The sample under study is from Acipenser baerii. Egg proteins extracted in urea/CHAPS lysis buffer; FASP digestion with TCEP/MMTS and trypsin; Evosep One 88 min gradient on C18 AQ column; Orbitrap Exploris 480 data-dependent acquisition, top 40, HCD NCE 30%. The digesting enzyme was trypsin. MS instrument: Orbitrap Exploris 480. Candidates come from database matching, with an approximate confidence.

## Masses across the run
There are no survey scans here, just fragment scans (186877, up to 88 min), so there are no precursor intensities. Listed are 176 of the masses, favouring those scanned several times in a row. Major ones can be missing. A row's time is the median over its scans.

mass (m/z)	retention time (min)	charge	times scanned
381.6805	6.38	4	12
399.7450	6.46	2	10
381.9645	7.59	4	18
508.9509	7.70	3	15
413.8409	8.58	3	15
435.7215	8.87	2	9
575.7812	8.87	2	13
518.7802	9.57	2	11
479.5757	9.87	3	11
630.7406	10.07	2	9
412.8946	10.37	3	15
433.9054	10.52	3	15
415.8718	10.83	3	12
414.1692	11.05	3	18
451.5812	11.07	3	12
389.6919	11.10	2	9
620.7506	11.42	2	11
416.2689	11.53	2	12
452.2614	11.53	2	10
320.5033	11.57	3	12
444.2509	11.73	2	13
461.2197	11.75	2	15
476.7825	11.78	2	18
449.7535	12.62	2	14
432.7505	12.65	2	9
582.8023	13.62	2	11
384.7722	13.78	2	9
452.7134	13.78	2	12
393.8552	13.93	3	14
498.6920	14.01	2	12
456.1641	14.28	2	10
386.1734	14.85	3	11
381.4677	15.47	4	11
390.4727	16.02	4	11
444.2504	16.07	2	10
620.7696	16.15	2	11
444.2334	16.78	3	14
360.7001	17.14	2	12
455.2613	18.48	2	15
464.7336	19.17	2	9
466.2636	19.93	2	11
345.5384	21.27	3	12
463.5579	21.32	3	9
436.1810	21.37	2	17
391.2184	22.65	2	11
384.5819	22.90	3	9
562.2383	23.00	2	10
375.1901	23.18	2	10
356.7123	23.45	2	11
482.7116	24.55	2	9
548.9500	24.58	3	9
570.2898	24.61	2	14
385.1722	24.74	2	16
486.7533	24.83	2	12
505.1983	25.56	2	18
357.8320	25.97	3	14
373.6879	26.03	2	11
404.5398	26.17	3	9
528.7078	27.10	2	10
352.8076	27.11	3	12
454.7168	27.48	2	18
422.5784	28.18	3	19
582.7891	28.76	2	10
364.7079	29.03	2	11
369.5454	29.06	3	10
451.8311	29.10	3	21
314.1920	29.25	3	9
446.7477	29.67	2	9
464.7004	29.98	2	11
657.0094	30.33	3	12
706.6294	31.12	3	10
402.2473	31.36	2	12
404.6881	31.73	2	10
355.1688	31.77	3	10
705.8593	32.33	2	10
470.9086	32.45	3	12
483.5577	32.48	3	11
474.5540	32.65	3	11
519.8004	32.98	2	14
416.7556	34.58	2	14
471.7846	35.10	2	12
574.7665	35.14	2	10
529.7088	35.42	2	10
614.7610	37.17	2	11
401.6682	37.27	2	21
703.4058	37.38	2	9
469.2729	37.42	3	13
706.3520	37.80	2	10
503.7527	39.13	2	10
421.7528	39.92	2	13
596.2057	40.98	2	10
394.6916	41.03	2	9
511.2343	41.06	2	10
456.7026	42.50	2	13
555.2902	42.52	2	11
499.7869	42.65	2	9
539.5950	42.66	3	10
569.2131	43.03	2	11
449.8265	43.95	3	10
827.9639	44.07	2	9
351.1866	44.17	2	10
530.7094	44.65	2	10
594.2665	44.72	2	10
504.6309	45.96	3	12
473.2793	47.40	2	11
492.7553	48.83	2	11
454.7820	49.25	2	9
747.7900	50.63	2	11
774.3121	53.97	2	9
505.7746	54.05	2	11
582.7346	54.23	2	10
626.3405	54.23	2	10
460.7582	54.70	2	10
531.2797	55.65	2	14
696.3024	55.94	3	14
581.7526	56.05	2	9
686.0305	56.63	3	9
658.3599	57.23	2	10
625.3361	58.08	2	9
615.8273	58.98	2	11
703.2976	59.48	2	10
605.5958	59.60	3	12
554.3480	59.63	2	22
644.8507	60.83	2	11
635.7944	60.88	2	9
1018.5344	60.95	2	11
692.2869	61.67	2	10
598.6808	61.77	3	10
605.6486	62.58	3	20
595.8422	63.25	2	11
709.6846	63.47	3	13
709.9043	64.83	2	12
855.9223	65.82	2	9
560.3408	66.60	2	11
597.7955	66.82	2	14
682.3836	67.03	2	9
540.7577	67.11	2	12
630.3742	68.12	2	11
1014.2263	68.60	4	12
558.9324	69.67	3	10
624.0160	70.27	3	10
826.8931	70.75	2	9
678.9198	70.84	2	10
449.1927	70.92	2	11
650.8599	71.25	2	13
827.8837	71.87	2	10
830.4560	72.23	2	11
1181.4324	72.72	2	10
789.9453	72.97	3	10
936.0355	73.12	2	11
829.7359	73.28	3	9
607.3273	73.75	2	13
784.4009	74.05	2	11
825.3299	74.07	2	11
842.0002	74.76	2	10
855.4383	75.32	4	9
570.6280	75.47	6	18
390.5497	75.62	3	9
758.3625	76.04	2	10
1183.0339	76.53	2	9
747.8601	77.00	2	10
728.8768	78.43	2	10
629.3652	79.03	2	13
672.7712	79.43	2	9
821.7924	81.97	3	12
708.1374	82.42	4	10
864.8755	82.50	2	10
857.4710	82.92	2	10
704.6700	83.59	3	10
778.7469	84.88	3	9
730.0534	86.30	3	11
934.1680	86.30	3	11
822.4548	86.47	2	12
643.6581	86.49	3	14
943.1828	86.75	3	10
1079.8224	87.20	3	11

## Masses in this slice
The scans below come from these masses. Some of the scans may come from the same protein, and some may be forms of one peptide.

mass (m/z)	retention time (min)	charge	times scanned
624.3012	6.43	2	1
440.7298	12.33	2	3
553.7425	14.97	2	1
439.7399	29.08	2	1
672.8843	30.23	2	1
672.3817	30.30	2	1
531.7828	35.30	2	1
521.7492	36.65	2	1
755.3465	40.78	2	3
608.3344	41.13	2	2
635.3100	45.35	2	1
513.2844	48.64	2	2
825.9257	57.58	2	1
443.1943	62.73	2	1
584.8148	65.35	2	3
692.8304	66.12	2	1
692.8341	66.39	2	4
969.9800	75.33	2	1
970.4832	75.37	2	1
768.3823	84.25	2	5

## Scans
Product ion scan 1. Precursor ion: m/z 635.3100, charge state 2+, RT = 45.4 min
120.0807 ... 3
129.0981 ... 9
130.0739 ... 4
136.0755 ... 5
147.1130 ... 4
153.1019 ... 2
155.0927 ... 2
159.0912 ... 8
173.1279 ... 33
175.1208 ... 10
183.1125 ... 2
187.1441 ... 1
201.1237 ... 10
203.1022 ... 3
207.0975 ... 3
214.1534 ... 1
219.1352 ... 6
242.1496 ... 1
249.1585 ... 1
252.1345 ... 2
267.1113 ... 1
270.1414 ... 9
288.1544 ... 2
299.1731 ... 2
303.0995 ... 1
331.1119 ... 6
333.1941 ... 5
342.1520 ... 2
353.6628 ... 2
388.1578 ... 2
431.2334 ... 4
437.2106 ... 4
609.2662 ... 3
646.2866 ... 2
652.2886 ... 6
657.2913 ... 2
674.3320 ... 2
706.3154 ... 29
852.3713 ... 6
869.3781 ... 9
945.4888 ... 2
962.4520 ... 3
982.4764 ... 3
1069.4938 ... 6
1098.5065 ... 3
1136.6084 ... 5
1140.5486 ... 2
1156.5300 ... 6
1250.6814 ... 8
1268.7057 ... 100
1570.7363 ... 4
Peak annotations: 173.1279 a2; 706.3154 y6; 201.1237 b2; 175.1208 y1; 869.3781 y7; 270.1414 b3-H2O; 1156.5300 y10; 1069.4938 y9; 136.0755 immonium Y; 437.2106 y3; 962.4520 b9-H2O; 609.2662 y5; 982.4764 y8; 120.0807 immonium F; 288.1544 b3; 183.1125 b2-H2O; 353.6628 y6 2+
Sequences that fit:
#1 ISSLYPGDFDR, almost certain, 99%
Source protein: Alpha-1,4 glucan phosphorylase (PYGM, A0AAD8CRJ0, Acipenser oxyrinchus)

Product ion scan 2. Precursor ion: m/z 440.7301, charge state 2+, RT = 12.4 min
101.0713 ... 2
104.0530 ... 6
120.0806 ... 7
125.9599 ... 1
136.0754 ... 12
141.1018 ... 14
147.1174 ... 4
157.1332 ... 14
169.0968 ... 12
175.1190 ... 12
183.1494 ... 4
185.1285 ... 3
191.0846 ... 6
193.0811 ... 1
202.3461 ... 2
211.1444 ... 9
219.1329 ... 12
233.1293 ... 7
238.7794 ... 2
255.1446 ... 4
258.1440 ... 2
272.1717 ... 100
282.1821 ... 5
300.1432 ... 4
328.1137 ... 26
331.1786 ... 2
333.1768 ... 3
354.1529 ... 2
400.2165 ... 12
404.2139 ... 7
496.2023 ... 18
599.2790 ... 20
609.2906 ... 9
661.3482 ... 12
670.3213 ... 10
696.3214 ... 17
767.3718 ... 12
Peak annotations: 272.1717 y2; 328.1137 int PDD; 599.2790 y5; 496.2023 int PAPDD; 141.1018 int PA-CO; 767.3718 y7; 175.1190 y1; 169.0968 int PA; 670.3213 y6; 609.2906 b6; 211.1444 b2; 282.1821 b3; 255.1446 y2-NH3; 183.1494 a2; 300.1432 y5 2+
Sequences that fit:
#1 IPAPDDPR, almost certain, 99%
Source protein: Alpha-1,4 glucan phosphorylase (PYGM, A0AAD8CRJ0, Acipenser oxyrinchus)

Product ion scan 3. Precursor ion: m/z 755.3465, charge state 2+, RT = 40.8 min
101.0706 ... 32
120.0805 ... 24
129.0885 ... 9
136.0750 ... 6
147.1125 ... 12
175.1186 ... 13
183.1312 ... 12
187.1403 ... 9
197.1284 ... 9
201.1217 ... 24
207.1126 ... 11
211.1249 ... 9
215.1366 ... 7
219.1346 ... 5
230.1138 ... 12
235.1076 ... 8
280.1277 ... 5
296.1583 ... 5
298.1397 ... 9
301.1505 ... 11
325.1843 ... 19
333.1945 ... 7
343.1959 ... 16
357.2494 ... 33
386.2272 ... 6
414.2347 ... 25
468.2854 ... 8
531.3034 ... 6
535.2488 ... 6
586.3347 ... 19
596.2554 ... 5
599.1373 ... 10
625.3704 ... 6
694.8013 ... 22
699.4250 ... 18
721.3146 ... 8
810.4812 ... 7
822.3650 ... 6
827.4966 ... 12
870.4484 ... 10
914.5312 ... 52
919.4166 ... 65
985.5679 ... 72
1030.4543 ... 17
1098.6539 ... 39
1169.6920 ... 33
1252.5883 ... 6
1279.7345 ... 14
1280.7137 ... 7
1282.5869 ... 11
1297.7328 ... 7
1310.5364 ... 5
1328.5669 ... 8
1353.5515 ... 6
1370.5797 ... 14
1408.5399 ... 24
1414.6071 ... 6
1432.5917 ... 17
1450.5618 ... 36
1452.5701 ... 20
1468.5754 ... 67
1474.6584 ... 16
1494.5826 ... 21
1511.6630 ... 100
Peak annotations: 919.4166 y8; 101.0706 immonium Q; 120.0805 immonium F; 201.1217 a2; 1030.4543 y9-NH3; 147.1125 y1; 298.1397 b3-H2O; 721.3146 y6; 333.1945 y2; 822.3650 y7; 535.2488 y4
Sequences that fit:
#1 EVSFQPTGESDWK, almost certain, 99%
Source protein: Complement component 1 Q subcomponent-binding protein, mitochondrial (C1qbp, A0AAD8CWK6, Acipenser oxyrinchus)

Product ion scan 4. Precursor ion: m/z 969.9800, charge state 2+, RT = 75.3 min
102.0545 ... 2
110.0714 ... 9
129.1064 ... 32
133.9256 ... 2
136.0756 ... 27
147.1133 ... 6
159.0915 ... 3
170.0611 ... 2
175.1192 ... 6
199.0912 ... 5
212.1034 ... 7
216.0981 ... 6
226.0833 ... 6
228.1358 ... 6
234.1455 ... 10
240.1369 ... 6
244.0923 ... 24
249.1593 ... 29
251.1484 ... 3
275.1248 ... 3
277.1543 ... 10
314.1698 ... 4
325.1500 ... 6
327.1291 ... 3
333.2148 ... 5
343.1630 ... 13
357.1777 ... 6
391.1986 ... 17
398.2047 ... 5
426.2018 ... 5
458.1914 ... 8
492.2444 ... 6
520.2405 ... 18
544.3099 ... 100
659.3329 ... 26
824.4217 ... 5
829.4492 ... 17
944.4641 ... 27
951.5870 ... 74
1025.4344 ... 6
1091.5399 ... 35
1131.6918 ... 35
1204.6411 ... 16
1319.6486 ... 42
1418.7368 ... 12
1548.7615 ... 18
Peak annotations: 544.3099 y5; 1319.6486 y12; 1091.5399 y10; 249.1593 a2; 136.0756 immonium Y; 944.4641 y9; 659.3329 y6; 244.0923 int NE; 520.2405 b4; 829.4492 y8; 391.1986 b3; 343.1630 int NEV; 1418.7368 y13; 277.1543 b2; 234.1455 y2; 458.1914 int NEVD; 212.1034 int PN; 228.1358 int LN; 147.1133 y1; 226.0833 int NE-H2O; 357.1777 int LNE; 216.0981 int NE-CO; 492.2444 a4; 325.1500 int NEV-H2O; 398.2047 int PNVS; 333.2148 y3; 426.2018 int VDPN; 327.1291 int DPN; 102.0545 immonium E
Sequences that fit:
#1 YLNEVDLFDAVDPNVSK with an M+1 precursor, almost certain, 99%
Source protein: Prostaglandin E synthase 3 (EOD39_19805, A0A444UX37, Acipenser ruthenus)

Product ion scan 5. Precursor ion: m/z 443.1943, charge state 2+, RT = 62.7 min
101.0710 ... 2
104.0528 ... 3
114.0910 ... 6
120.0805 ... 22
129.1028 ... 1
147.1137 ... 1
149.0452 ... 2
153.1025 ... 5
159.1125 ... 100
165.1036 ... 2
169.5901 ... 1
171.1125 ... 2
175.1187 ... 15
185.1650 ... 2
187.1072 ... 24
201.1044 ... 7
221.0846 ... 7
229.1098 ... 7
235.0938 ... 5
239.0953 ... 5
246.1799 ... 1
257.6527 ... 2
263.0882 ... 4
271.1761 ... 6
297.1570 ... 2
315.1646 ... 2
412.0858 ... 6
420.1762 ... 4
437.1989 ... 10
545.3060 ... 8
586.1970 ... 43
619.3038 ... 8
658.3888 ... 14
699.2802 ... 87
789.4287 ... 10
Peak annotations: 159.1125 a2; 699.2802 y5; 586.1970 y4; 187.1072 b2; 175.1187 y1; 437.1989 y3; 271.1761 y2-NH3; 412.0858 int LC[Methylthio]C[Methylthio]; 235.0938 int LC[Methylthio]-CO; 420.1762 y3-NH3; 263.0882 int LC[Methylthio]
Sequences that fit:
#1 SVLC[Methylthio]C[Methylthio]LR, more likely than not, 65%
Source protein: Prostaglandin E synthase 3 (EOD39_19805, A0A444UX37, Acipenser ruthenus), if the peptide is right

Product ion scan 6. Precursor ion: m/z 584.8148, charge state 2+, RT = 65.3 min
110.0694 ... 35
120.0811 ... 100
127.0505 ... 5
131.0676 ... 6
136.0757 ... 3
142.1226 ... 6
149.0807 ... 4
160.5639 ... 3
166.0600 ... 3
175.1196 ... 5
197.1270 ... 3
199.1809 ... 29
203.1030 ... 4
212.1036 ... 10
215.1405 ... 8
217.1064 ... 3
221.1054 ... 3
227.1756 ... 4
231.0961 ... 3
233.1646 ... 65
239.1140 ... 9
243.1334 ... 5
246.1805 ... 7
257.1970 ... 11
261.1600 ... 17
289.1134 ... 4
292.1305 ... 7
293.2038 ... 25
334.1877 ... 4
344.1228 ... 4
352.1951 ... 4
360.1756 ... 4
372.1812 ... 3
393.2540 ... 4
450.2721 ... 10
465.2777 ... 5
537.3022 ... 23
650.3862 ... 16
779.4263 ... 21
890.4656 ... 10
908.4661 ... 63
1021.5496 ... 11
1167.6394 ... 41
Peak annotations: 120.0811 immonium F; 233.1646 a2; 908.4661 y8; 537.3022 y5; 779.4263 y7; 261.1600 b2; 650.3862 y6; 1021.5496 y9; 890.4656 y8-H2O; 450.2721 y4; 215.1405 int LE-CO; 246.1805 y2; 292.1305 int SGF; 243.1334 int LE; 393.2540 y3
Sequences that fit:
#1 FLEELSGFVK, almost certain, 99%
Source protein: Complement component 1 Q subcomponent-binding protein, mitochondrial (C1qbp, A0AAD8CWK6, Acipenser oxyrinchus)

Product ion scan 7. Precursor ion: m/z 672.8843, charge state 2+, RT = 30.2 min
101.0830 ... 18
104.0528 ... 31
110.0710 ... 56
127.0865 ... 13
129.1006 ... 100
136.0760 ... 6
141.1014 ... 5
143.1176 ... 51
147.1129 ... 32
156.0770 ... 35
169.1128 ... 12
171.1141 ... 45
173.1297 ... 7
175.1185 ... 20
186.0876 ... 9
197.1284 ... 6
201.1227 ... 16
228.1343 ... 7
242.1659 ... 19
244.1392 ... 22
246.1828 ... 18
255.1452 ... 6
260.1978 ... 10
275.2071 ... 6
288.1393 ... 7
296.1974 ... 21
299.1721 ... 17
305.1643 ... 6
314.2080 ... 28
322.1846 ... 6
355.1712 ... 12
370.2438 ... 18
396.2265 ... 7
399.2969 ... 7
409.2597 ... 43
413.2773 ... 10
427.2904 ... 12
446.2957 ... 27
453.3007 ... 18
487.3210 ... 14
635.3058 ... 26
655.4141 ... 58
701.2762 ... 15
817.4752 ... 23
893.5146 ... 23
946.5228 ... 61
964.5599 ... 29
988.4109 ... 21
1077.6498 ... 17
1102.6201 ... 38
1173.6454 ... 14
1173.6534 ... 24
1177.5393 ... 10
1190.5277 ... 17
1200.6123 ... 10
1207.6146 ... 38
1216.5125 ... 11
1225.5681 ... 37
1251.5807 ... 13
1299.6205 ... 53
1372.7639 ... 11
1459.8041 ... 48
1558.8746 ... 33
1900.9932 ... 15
Peak annotations: 946.5228 y8; 143.1176 a2; 171.1141 b2; 1102.6201 y10; 147.1129 y1; 817.4752 y7; 299.1721 b4; 1173.6454 y11; 275.2071 y2
Sequences that fit:
#1 GLAGVENVTDLKK with an M+1 precursor, almost certain, 99%
Source protein: Alpha-1,4 glucan phosphorylase (PYGM, A0AAD8CRJ0, Acipenser oxyrinchus)

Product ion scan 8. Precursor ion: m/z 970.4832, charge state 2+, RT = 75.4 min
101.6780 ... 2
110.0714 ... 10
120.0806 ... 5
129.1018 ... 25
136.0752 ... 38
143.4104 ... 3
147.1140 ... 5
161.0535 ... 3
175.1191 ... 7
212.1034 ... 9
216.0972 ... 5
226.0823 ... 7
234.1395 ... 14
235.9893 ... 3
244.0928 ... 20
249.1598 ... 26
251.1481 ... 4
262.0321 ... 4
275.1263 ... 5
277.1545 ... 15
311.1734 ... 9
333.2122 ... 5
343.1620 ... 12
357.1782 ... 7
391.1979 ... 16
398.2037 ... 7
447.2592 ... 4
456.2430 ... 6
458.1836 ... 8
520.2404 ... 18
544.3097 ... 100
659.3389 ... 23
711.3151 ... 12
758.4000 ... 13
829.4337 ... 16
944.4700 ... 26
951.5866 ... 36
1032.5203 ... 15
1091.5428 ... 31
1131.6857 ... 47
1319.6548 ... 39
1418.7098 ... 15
Peak annotations: 544.3097 y5; 1319.6548 y12; 136.0752 immonium Y; 1091.5428 y10; 944.4700 y9; 249.1598 a2; 129.1018 y1-H2O; 659.3389 y6; 244.0928 int NE; 520.2404 b4; 829.4337 y8; 391.1979 b3; 1418.7098 y13; 277.1545 b2; 758.4000 y7; 343.1620 int NEV; 212.1034 int PN; 311.1734 int PNV; 398.2037 int PNVS; 226.0823 int NE-H2O; 357.1782 int LNE; 456.2430 int LNEV; 147.1140 y1; 333.2122 y3; 216.0972 int NE-CO; 120.0806 immonium F; 447.2592 y4
Sequences that fit:
#1 YLNEVDLFDAVDPNVSK with an M+2 precursor, almost certain, 99%
Source protein: Prostaglandin E synthase 3 (EOD39_19805, A0A444UX37, Acipenser ruthenus)

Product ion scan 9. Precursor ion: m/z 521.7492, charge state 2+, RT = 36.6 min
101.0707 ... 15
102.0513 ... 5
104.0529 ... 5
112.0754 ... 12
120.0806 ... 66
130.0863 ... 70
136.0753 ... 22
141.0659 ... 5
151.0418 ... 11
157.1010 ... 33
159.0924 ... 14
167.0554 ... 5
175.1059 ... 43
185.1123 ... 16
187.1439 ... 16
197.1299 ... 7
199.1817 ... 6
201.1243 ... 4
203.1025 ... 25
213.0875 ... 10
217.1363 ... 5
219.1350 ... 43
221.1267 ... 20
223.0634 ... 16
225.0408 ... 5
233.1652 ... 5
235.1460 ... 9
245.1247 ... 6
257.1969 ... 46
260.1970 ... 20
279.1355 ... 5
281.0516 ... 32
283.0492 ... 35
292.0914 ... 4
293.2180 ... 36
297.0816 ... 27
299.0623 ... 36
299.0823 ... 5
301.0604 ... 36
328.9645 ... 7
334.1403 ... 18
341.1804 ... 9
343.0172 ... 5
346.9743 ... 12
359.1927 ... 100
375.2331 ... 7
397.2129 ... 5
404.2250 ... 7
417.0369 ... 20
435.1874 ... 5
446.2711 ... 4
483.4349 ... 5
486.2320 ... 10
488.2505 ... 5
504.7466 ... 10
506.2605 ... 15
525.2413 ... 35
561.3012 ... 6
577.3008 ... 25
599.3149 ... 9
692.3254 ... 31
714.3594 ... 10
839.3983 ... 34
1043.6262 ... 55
Peak annotations: 359.1927 y3; 130.0863 y1-NH3; 120.0806 immonium F; 175.1059 a2; 839.3983 y7; 692.3254 y6; 577.3008 y5; 203.1025 b2; 334.1403 int FDA; 506.2605 y4; 341.1804 y3-H2O; 488.2505 y4-H2O; 435.1874 int TFDA
Sequences that fit:
#1 TTFDAFPDK with an M+1 precursor, almost certain, 99%
Source protein: Alpha-1,4 glucan phosphorylase (PYGM, A0AAD8CRJ0, Acipenser oxyrinchus)

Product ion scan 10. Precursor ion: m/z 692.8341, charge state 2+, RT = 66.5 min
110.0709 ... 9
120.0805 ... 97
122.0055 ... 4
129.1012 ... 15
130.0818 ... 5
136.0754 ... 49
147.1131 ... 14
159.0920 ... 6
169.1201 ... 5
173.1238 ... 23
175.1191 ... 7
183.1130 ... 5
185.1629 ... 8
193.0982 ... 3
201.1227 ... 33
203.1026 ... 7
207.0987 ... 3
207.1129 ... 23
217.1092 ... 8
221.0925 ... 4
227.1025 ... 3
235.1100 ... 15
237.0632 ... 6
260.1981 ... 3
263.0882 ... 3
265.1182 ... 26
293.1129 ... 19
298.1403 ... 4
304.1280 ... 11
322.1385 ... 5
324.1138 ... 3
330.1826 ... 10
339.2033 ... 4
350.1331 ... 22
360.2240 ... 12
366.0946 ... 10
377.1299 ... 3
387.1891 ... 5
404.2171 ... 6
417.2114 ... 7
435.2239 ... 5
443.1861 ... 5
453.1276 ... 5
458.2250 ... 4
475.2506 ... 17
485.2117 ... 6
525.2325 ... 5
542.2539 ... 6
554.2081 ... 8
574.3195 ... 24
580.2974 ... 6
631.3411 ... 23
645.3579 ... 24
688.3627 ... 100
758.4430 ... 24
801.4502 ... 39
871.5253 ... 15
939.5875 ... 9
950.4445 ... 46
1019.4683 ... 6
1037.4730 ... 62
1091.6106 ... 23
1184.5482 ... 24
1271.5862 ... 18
Peak annotations: 688.3627 y7; 120.0805 immonium F; 1037.4730 y10; 950.4445 y9; 801.4502 y8; 201.1227 b2; 574.3195 y5; 1184.5482 y11; 631.3411 y6; 207.1129 int SF-CO; 1271.5862 y12; 475.2506 y4; 235.1100 int SF; 129.1012 y1-H2O; 147.1131 y1; 360.2240 y3; 304.1280 int SFS-H2O; 330.1826 b3-H2O; 417.2114 b4-H2O; 1019.4683 y10-H2O; 322.1385 int SFS; 435.2239 b4; 183.1130 b2-H2O; 458.2250 y4-NH3; 377.1299 int C[Methylthio]LGG; 263.0882 int C[Methylthio]L
Sequences that fit:
#1 LSFSC[Methylthio]LGGVDNVK, almost certain, 99%
Source protein: Prostaglandin E synthase 3 (EOD39_19805, A0A444UX37, Acipenser ruthenus)
Apparently also in the isolation window: YEGYLLAGLQEK (2+, m/z 692.36): 293.1129 b2; 350.1331 b3; 404.2171 y3; 645.3579 y6; 758.4430 y7; 871.5253 y8; 1091.6106 y10

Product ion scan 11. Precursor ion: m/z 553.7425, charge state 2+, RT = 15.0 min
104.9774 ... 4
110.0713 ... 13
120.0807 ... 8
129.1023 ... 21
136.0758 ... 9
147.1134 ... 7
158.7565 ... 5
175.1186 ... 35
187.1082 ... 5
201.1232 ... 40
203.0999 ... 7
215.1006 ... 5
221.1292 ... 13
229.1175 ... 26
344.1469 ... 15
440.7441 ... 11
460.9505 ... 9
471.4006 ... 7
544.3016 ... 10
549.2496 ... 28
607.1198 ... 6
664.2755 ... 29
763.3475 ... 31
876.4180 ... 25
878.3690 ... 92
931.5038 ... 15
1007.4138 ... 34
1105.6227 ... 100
Peak annotations: 878.3690 y7; 201.1232 a2; 175.1186 y1; 1007.4138 y8; 763.3475 y6; 664.2755 y5; 549.2496 y4; 229.1175 b2; 344.1469 b3
Sequences that fit:
#1 VEDVDQMDR, almost certain, 99%
Source protein: Alpha-1,4 glucan phosphorylase (PYGM, A0AAD8CRJ0, Acipenser oxyrinchus)

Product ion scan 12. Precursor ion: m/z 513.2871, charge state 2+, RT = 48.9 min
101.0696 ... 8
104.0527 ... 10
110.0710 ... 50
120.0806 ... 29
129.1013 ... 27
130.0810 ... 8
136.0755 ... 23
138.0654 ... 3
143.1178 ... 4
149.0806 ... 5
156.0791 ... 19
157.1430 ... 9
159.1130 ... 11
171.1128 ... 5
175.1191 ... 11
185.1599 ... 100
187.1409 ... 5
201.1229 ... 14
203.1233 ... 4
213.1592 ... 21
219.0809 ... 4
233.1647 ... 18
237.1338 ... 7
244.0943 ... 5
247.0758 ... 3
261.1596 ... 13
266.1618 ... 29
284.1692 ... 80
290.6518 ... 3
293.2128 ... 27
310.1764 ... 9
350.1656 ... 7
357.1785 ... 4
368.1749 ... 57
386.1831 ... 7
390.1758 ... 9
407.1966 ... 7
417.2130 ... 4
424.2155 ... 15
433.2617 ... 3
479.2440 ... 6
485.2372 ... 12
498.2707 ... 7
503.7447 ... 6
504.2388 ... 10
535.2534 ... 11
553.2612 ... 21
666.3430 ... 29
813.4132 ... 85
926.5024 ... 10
Peak annotations: 813.4132 y6; 120.0806 immonium F; 666.3430 y5; 129.1013 y1-H2O; 136.0755 immonium Y; 553.2612 y4; 213.1592 b2; 424.2155 y3; 535.2534 y4-H2O; 926.5024 y7; 310.1764 y2; 407.1966 y3-NH3; 357.1785 int LEN
Sequences that fit:
#1 VIFLENYK, almost certain, 99%
Source protein: Alpha-1,4 glucan phosphorylase (PYGM, A0AAD8CRJ0, Acipenser oxyrinchus)

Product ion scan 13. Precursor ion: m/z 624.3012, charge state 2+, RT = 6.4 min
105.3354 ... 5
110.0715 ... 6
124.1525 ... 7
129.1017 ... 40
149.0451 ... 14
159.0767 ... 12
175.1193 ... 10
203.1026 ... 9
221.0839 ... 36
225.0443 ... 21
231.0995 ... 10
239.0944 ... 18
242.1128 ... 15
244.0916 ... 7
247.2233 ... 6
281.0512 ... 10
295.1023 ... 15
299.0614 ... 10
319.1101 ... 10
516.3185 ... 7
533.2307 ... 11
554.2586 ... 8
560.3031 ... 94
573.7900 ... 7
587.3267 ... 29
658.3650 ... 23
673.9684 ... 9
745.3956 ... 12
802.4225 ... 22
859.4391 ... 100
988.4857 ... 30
Peak annotations: 859.4391 y9; 988.4857 y10; 587.3267 y5; 658.3650 y6; 802.4225 y8; 242.1128 b3-H2O; 745.3956 y7; 159.0767 b2; 231.0995 int TE; 175.1193 y1; 203.1026 int TE-CO; 244.0916 int EGG
Sequences that fit:
#1 ASTEGGSAGIQNR, almost certain, 99%
Source protein: Uncharacterized protein (AOXY_G31101, A0AAD8FPN4, Acipenser oxyrinchus)

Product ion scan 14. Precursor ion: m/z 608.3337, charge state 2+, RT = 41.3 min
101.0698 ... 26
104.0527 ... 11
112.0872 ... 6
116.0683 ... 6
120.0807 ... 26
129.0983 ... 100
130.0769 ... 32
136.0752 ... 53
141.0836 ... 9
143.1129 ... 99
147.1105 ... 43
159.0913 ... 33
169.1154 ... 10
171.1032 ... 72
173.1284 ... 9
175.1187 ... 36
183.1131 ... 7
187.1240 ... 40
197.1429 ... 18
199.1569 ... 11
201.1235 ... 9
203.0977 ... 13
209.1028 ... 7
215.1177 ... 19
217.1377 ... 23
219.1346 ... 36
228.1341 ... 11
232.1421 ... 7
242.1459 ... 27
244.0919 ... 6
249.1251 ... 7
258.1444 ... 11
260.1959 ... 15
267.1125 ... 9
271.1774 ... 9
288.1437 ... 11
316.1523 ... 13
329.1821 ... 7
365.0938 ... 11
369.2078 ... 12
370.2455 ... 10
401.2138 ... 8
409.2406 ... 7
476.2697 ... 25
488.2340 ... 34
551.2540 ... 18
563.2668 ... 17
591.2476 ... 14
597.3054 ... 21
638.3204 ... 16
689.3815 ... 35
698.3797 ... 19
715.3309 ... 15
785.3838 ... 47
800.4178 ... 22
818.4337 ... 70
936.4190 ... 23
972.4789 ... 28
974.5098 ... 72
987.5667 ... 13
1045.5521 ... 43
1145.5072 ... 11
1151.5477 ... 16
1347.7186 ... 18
Peak annotations: 974.5098 y9; 818.4337 y7; 147.1105 y1; 1045.5521 y10; 689.3815 y6; 242.1459 b3; 476.2697 y4; 800.4178 y7-H2O; 260.1959 y2; 228.1341 int AGV
Sequences that fit:
#1 GLAGVENVTDLK, highly likely, 90%
Source protein: Alpha-1,4 glucan phosphorylase (PYGM, A0AAD8CRJ0, Acipenser oxyrinchus)

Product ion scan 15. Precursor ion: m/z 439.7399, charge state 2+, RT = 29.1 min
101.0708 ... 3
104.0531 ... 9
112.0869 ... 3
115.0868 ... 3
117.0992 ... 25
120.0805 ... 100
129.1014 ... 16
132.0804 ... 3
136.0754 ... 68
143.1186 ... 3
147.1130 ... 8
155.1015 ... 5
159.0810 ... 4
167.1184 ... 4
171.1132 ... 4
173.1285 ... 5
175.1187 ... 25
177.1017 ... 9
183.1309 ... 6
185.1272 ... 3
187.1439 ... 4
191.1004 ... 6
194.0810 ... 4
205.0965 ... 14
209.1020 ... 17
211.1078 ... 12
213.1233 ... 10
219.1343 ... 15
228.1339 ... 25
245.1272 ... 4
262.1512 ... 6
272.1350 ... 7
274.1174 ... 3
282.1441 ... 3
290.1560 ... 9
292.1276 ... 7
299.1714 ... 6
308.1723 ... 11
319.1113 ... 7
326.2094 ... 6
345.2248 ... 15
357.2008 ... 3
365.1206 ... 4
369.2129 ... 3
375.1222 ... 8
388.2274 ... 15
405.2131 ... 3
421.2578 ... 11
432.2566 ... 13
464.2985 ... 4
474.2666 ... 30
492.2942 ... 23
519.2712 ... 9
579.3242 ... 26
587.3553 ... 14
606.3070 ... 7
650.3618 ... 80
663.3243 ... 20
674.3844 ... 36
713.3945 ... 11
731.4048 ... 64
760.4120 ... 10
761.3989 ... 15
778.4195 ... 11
Peak annotations: 120.0805 immonium F; 731.4048 y7; 674.3844 y6; 474.2666 y4; 175.1187 y1; 345.2248 y3; 205.0965 b2; 587.3553 y5; 713.3945 y7-H2O; 177.1017 a2; 292.1276 b3; 112.0869 immonium R-NH3; 405.2131 b4; 274.1174 b3-H2O; 357.2008 y7-H2O 2+
Sequences that fit:
#1 FGSLEAVR, almost certain, 99%
Source protein: Alpha-1,4 glucan phosphorylase (PYGM, A0AAD8CRJ0, Acipenser oxyrinchus)

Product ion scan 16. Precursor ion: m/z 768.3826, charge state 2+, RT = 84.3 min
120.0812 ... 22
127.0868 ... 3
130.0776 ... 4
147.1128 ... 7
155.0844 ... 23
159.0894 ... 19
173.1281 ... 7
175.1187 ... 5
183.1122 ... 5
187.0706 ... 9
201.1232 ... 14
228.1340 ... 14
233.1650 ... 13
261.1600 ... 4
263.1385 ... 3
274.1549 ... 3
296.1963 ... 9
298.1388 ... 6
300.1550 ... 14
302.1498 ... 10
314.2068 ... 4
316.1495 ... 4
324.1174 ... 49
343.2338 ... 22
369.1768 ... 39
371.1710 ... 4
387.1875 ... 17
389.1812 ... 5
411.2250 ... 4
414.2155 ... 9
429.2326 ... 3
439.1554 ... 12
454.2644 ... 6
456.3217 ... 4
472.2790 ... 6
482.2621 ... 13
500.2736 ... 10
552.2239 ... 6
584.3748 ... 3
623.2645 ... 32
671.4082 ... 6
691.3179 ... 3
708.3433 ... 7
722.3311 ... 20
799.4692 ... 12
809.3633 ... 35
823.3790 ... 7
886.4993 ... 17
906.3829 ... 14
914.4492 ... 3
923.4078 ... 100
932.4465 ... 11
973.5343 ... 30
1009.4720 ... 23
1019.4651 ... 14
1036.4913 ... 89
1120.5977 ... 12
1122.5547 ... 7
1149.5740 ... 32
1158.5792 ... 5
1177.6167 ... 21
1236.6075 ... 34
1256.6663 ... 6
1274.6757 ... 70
Peak annotations: 1009.4720 y8; 120.0812 immonium F; 159.0894 immonium W; 228.1340 b2; 414.2155 b3; 1122.5547 y9; 708.3433 y5; 823.3790 y6; 147.1128 y1; 691.3179 y5-NH3
Sequences that fit:
#1 LNWLSVDFNNWK, about even, 60%
Source protein: Prostaglandin E synthase 3 (EOD39_19805, A0A444UX37, Acipenser ruthenus), if the peptide is right
Apparently also in the isolation window: FLPGFSSGASQLPVK (2+, m/z 767.92): 261.1600 b2; 343.2338 y3; 584.3748 y5; 671.4082 y6; 799.4692 y8; 886.4993 y9; 973.5343 y10; 1120.5977 y11; 1177.6167 y12; 1274.6757 y13

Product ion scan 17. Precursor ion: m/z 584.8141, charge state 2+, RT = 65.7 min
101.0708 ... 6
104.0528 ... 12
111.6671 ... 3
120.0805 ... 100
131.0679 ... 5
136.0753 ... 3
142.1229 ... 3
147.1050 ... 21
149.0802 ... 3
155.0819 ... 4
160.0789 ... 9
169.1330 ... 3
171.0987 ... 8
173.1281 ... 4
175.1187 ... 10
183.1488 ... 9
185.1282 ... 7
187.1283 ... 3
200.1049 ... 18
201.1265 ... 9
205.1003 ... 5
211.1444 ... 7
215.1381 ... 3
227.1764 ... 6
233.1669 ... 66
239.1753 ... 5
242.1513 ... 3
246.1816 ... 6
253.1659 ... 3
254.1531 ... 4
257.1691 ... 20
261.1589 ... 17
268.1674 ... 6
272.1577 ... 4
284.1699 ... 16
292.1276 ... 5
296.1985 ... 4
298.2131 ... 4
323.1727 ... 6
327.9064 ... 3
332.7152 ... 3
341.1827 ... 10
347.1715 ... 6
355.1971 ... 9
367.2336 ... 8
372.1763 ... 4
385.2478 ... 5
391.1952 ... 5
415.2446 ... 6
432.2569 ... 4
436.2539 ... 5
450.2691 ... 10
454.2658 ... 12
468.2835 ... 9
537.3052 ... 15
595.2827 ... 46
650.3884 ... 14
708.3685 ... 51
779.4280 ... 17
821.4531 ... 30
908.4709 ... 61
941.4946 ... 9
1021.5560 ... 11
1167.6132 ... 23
The same precursor as scan 6 and at about the same time. Shared peaks include that scan's b2, y2, y4, y5, y6, y7, y8 and y9.
Peak annotations: 120.0805 immonium F; 233.1669 a2; 908.4709 y8; 779.4280 y7; 261.1589 b2; 537.3052 y5; 650.3884 y6; 1021.5560 y9; 450.2691 y4; 246.1816 y2; 391.1952 int SGFV; 292.1276 int SGF; 372.1763 int LEE; 432.2569 y4-H2O
Sequences that fit:
#1 FLEELSGFVK, almost certain, 99%
Source protein: Complement component 1 Q subcomponent-binding protein, mitochondrial (C1qbp, A0AAD8CWK6, Acipenser oxyrinchus)

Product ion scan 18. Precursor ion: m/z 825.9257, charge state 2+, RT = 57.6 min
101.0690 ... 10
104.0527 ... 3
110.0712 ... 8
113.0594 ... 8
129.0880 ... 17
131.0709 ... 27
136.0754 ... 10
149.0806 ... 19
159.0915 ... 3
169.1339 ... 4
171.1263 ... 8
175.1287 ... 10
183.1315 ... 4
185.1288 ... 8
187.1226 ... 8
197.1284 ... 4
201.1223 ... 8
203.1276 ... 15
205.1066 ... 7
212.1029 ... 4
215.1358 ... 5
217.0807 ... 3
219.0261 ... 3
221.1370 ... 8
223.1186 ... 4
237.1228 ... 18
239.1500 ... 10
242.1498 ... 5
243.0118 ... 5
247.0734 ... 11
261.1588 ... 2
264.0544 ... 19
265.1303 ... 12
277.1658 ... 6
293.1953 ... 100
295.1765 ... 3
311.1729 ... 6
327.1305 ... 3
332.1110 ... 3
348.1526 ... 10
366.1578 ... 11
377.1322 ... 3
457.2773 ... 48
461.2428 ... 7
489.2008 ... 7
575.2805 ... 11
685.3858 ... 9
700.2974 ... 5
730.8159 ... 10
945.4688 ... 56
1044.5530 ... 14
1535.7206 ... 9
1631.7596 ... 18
Peak annotations: none made
Sequences that fit: unassigned

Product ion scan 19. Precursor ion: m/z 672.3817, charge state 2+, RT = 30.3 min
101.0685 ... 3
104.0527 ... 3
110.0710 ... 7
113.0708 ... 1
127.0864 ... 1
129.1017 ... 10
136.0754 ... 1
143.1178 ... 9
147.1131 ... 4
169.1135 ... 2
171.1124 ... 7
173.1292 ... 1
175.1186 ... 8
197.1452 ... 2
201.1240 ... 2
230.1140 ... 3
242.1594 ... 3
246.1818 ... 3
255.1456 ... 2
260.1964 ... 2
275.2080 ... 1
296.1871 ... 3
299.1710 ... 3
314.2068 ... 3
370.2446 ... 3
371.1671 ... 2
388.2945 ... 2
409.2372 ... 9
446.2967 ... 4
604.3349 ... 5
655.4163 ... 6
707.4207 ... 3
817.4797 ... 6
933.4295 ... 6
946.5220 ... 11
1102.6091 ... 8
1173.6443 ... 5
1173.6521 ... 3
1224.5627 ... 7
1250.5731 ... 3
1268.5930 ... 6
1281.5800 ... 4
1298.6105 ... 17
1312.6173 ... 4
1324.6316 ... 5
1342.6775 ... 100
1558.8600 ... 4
Relative to scan 14, the neutral mass is about 128.10 Da heavier. The peaks in common include that scan's y1. Shifted by that mass: scan 14's y2 to 388.2945 (y3 here), y6 to 817.4797 (y7 here), y7 to 946.5220 (y8 here), y9 to 1102.6091 (y10 here), y10 to 1173.6443 (y11 here).
Peak annotations: 946.5220 y8; 129.1017 y1-H2O; 143.1178 a2; 409.2372 y7 2+; 1102.6091 y10; 171.1124 b2; 817.4797 y7; 1173.6443 y11; 147.1131 y1; 299.1710 b4; 388.2945 y3; 275.2080 y2
Sequences that fit:
#1 GLAGVENVTDLKK, almost certain, 99%
Source protein: Alpha-1,4 glucan phosphorylase (PYGM, A0AAD8CRJ0, Acipenser oxyrinchus)

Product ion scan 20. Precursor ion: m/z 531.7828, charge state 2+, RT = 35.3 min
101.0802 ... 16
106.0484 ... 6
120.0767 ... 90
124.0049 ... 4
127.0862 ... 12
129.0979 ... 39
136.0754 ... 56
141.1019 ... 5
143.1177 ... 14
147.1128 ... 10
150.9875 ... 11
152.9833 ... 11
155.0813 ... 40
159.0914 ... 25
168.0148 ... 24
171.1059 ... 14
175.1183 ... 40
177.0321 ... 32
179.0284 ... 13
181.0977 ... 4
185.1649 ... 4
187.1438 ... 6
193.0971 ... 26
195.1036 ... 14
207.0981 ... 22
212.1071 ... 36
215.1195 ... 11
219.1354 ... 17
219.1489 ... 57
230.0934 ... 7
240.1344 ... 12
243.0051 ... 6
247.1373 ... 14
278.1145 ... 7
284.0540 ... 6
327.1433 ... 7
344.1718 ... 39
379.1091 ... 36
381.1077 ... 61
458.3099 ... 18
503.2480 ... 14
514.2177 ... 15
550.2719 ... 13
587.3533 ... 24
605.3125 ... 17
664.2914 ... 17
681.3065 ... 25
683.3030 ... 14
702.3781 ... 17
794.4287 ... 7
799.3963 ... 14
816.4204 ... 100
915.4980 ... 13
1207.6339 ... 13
Peak annotations: 816.4204 y7; 219.1489 a2; 175.1183 y1; 587.3533 y5; 458.3099 y4; 702.3781 y6; 799.3963 y7-NH3; 915.4980 y8
Sequences that fit:
#1 FVNDEGLIR, almost certain, 98%
Source protein: Alpha-1,4 glucan phosphorylase (PYGM, A0AAD8CRJ0, Acipenser oxyrinchus)

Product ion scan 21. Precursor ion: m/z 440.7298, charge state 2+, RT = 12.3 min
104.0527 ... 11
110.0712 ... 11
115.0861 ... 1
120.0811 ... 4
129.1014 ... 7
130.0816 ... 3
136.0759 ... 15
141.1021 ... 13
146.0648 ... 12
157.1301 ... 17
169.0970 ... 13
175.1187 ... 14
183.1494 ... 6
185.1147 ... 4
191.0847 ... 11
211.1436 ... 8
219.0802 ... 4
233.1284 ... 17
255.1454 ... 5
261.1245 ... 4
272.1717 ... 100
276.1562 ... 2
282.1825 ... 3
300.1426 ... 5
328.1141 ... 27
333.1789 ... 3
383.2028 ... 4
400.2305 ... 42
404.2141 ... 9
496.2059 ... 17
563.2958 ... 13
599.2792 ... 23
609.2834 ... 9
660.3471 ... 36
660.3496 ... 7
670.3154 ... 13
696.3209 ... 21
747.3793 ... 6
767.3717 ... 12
Same precursor as scan 2 and at about the same time. The peaks in common include that scan's b3, b6, y1, y2, y5, y5 2+, y6 and y7.
Peak annotations: 272.1717 y2; 328.1141 int PDD; 599.2792 y5; 496.2059 int PAPDD; 175.1187 y1; 670.3154 y6; 767.3717 y7; 609.2834 b6; 211.1436 b2; 183.1494 a2; 300.1426 y5 2+; 255.1454 y2-NH3; 282.1825 b3
Sequences that fit:
#1 IPAPDDPR, almost certain, 99%
Source protein: Alpha-1,4 glucan phosphorylase (PYGM, A0AAD8CRJ0, Acipenser oxyrinchus)
Apparently also in the isolation window: MSPYPQR (2+, m/z 439.71): 219.0802 b2; 400.2305 y3; 563.2958 y4; 660.3471 y5; 747.3793 y6

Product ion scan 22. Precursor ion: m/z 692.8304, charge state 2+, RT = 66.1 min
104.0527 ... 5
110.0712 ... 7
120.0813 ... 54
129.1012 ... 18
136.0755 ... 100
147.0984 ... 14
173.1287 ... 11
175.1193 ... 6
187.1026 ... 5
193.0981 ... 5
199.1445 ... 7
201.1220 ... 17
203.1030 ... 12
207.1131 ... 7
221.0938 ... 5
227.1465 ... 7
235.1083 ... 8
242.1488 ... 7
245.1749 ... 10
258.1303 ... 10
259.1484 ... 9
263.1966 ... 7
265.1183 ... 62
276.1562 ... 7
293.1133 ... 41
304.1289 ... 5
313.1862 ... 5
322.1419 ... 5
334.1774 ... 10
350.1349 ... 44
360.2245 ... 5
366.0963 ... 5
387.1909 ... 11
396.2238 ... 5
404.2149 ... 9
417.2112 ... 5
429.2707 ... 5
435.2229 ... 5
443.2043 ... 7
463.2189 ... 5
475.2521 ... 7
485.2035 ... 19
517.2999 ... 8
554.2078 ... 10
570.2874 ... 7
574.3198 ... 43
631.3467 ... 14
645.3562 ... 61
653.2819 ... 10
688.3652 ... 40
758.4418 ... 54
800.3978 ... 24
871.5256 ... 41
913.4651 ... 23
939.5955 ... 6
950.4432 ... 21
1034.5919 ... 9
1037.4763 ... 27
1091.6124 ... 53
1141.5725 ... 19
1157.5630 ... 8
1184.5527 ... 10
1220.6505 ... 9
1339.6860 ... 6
The same precursor as scan 10 and at about the same time. The peaks in common include scan 10's y3, y4, y5, y6, y7, y9, y10 and y11.
Peak annotations: 120.0813 immonium F; 574.3198 y5; 688.3652 y7; 1037.4763 y10; 950.4432 y9; 129.1012 y1-H2O; 201.1220 b2; 631.3467 y6; 173.1287 a2; 1184.5527 y11; 475.2521 y4; 435.2229 b4; 417.2112 b4-H2O; 304.1289 int SFS-H2O; 322.1419 int SFS; 360.2245 y3
Sequences that fit:
#1 LSFSC[Methylthio]LGGVDNVK, almost certain, 99%
Source protein: Prostaglandin E synthase 3 (EOD39_19805, A0A444UX37, Acipenser ruthenus)
Apparently also in the isolation window: YEGYLLAGLQEK (2+, m/z 692.36): 276.1562 y2; 293.1133 b2; 350.1349 b3; 404.2149 y3; 517.2999 y4; 645.3562 y6; 758.4418 y7; 871.5256 y8; 1034.5919 y9; 1091.6124 y10; 1220.6505 y11

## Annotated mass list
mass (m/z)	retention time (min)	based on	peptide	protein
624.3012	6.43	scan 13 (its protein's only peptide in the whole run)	ASTEGGSAGIQNR	Uncharacterized protein (A0AAD8FPN4) (rests on one peptide)
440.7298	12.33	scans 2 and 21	IPAPDDPR	PYGM
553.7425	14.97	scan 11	VEDVDQMDR	PYGM
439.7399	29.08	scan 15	FGSLEAVR	PYGM
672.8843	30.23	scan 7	GLAGVENVTDLKK with an M+1 precursor	PYGM
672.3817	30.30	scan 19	GLAGVENVTDLKK	PYGM
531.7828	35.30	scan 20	FVNDEGLIR	PYGM
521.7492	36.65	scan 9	TTFDAFPDK with an M+1 precursor	PYGM
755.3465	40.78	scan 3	EVSFQPTGESDWK	C1qbp
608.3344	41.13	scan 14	GLAGVENVTDLK	PYGM
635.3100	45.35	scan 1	ISSLYPGDFDR	PYGM
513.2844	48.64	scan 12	VIFLENYK	PYGM
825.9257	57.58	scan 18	no label	-
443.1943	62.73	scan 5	SVLC[Methylthio]C[Methylthio]LR (uncertain)	Prostaglandin E synthase 3 (A0A444UX37), if the peptide is right
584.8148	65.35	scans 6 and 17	FLEELSGFVK	C1qbp
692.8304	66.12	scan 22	LSFSC[Methylthio]LGGVDNVK	Prostaglandin E synthase 3 (A0A444UX37)
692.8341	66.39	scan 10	LSFSC[Methylthio]LGGVDNVK	Prostaglandin E synthase 3 (A0A444UX37)
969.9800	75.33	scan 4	YLNEVDLFDAVDPNVSK with an M+1 precursor	Prostaglandin E synthase 3 (A0A444UX37)
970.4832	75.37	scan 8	YLNEVDLFDAVDPNVSK with an M+2 precursor	Prostaglandin E synthase 3 (A0A444UX37)
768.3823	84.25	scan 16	LNWLSVDFNNWK (uncertain)	Prostaglandin E synthase 3 (A0A444UX37), if the peptide is right

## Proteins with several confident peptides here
- Scans 1, 2, 7, 9, 11, 12, 14, 15, 19, 20 and 21: 9 peptides of Alpha-1,4 glucan phosphorylase (PYGM, A0AAD8CRJ0, Acipenser oxyrinchus). These scans cover residues 18-30, 317-333, 415-425, 525-533, 643-650, 716-724 and 835-842 of its 842 residues.
- Scans 3, 6 and 17: 2 peptides of Complement component 1 Q subcomponent-binding protein, mitochondrial (C1qbp, A0AAD8CWK6, Acipenser oxyrinchus). These scans cover residues 217-229 and 280-289 of its 291 residues.
- Scans 4, 8, 10 and 22: 2 peptides of Prostaglandin E synthase 3 (EOD39_19805, A0A444UX37, Acipenser ruthenus). These scans cover residues 315-344 of its 427 residues. Scans 5 and 16 may belong here too.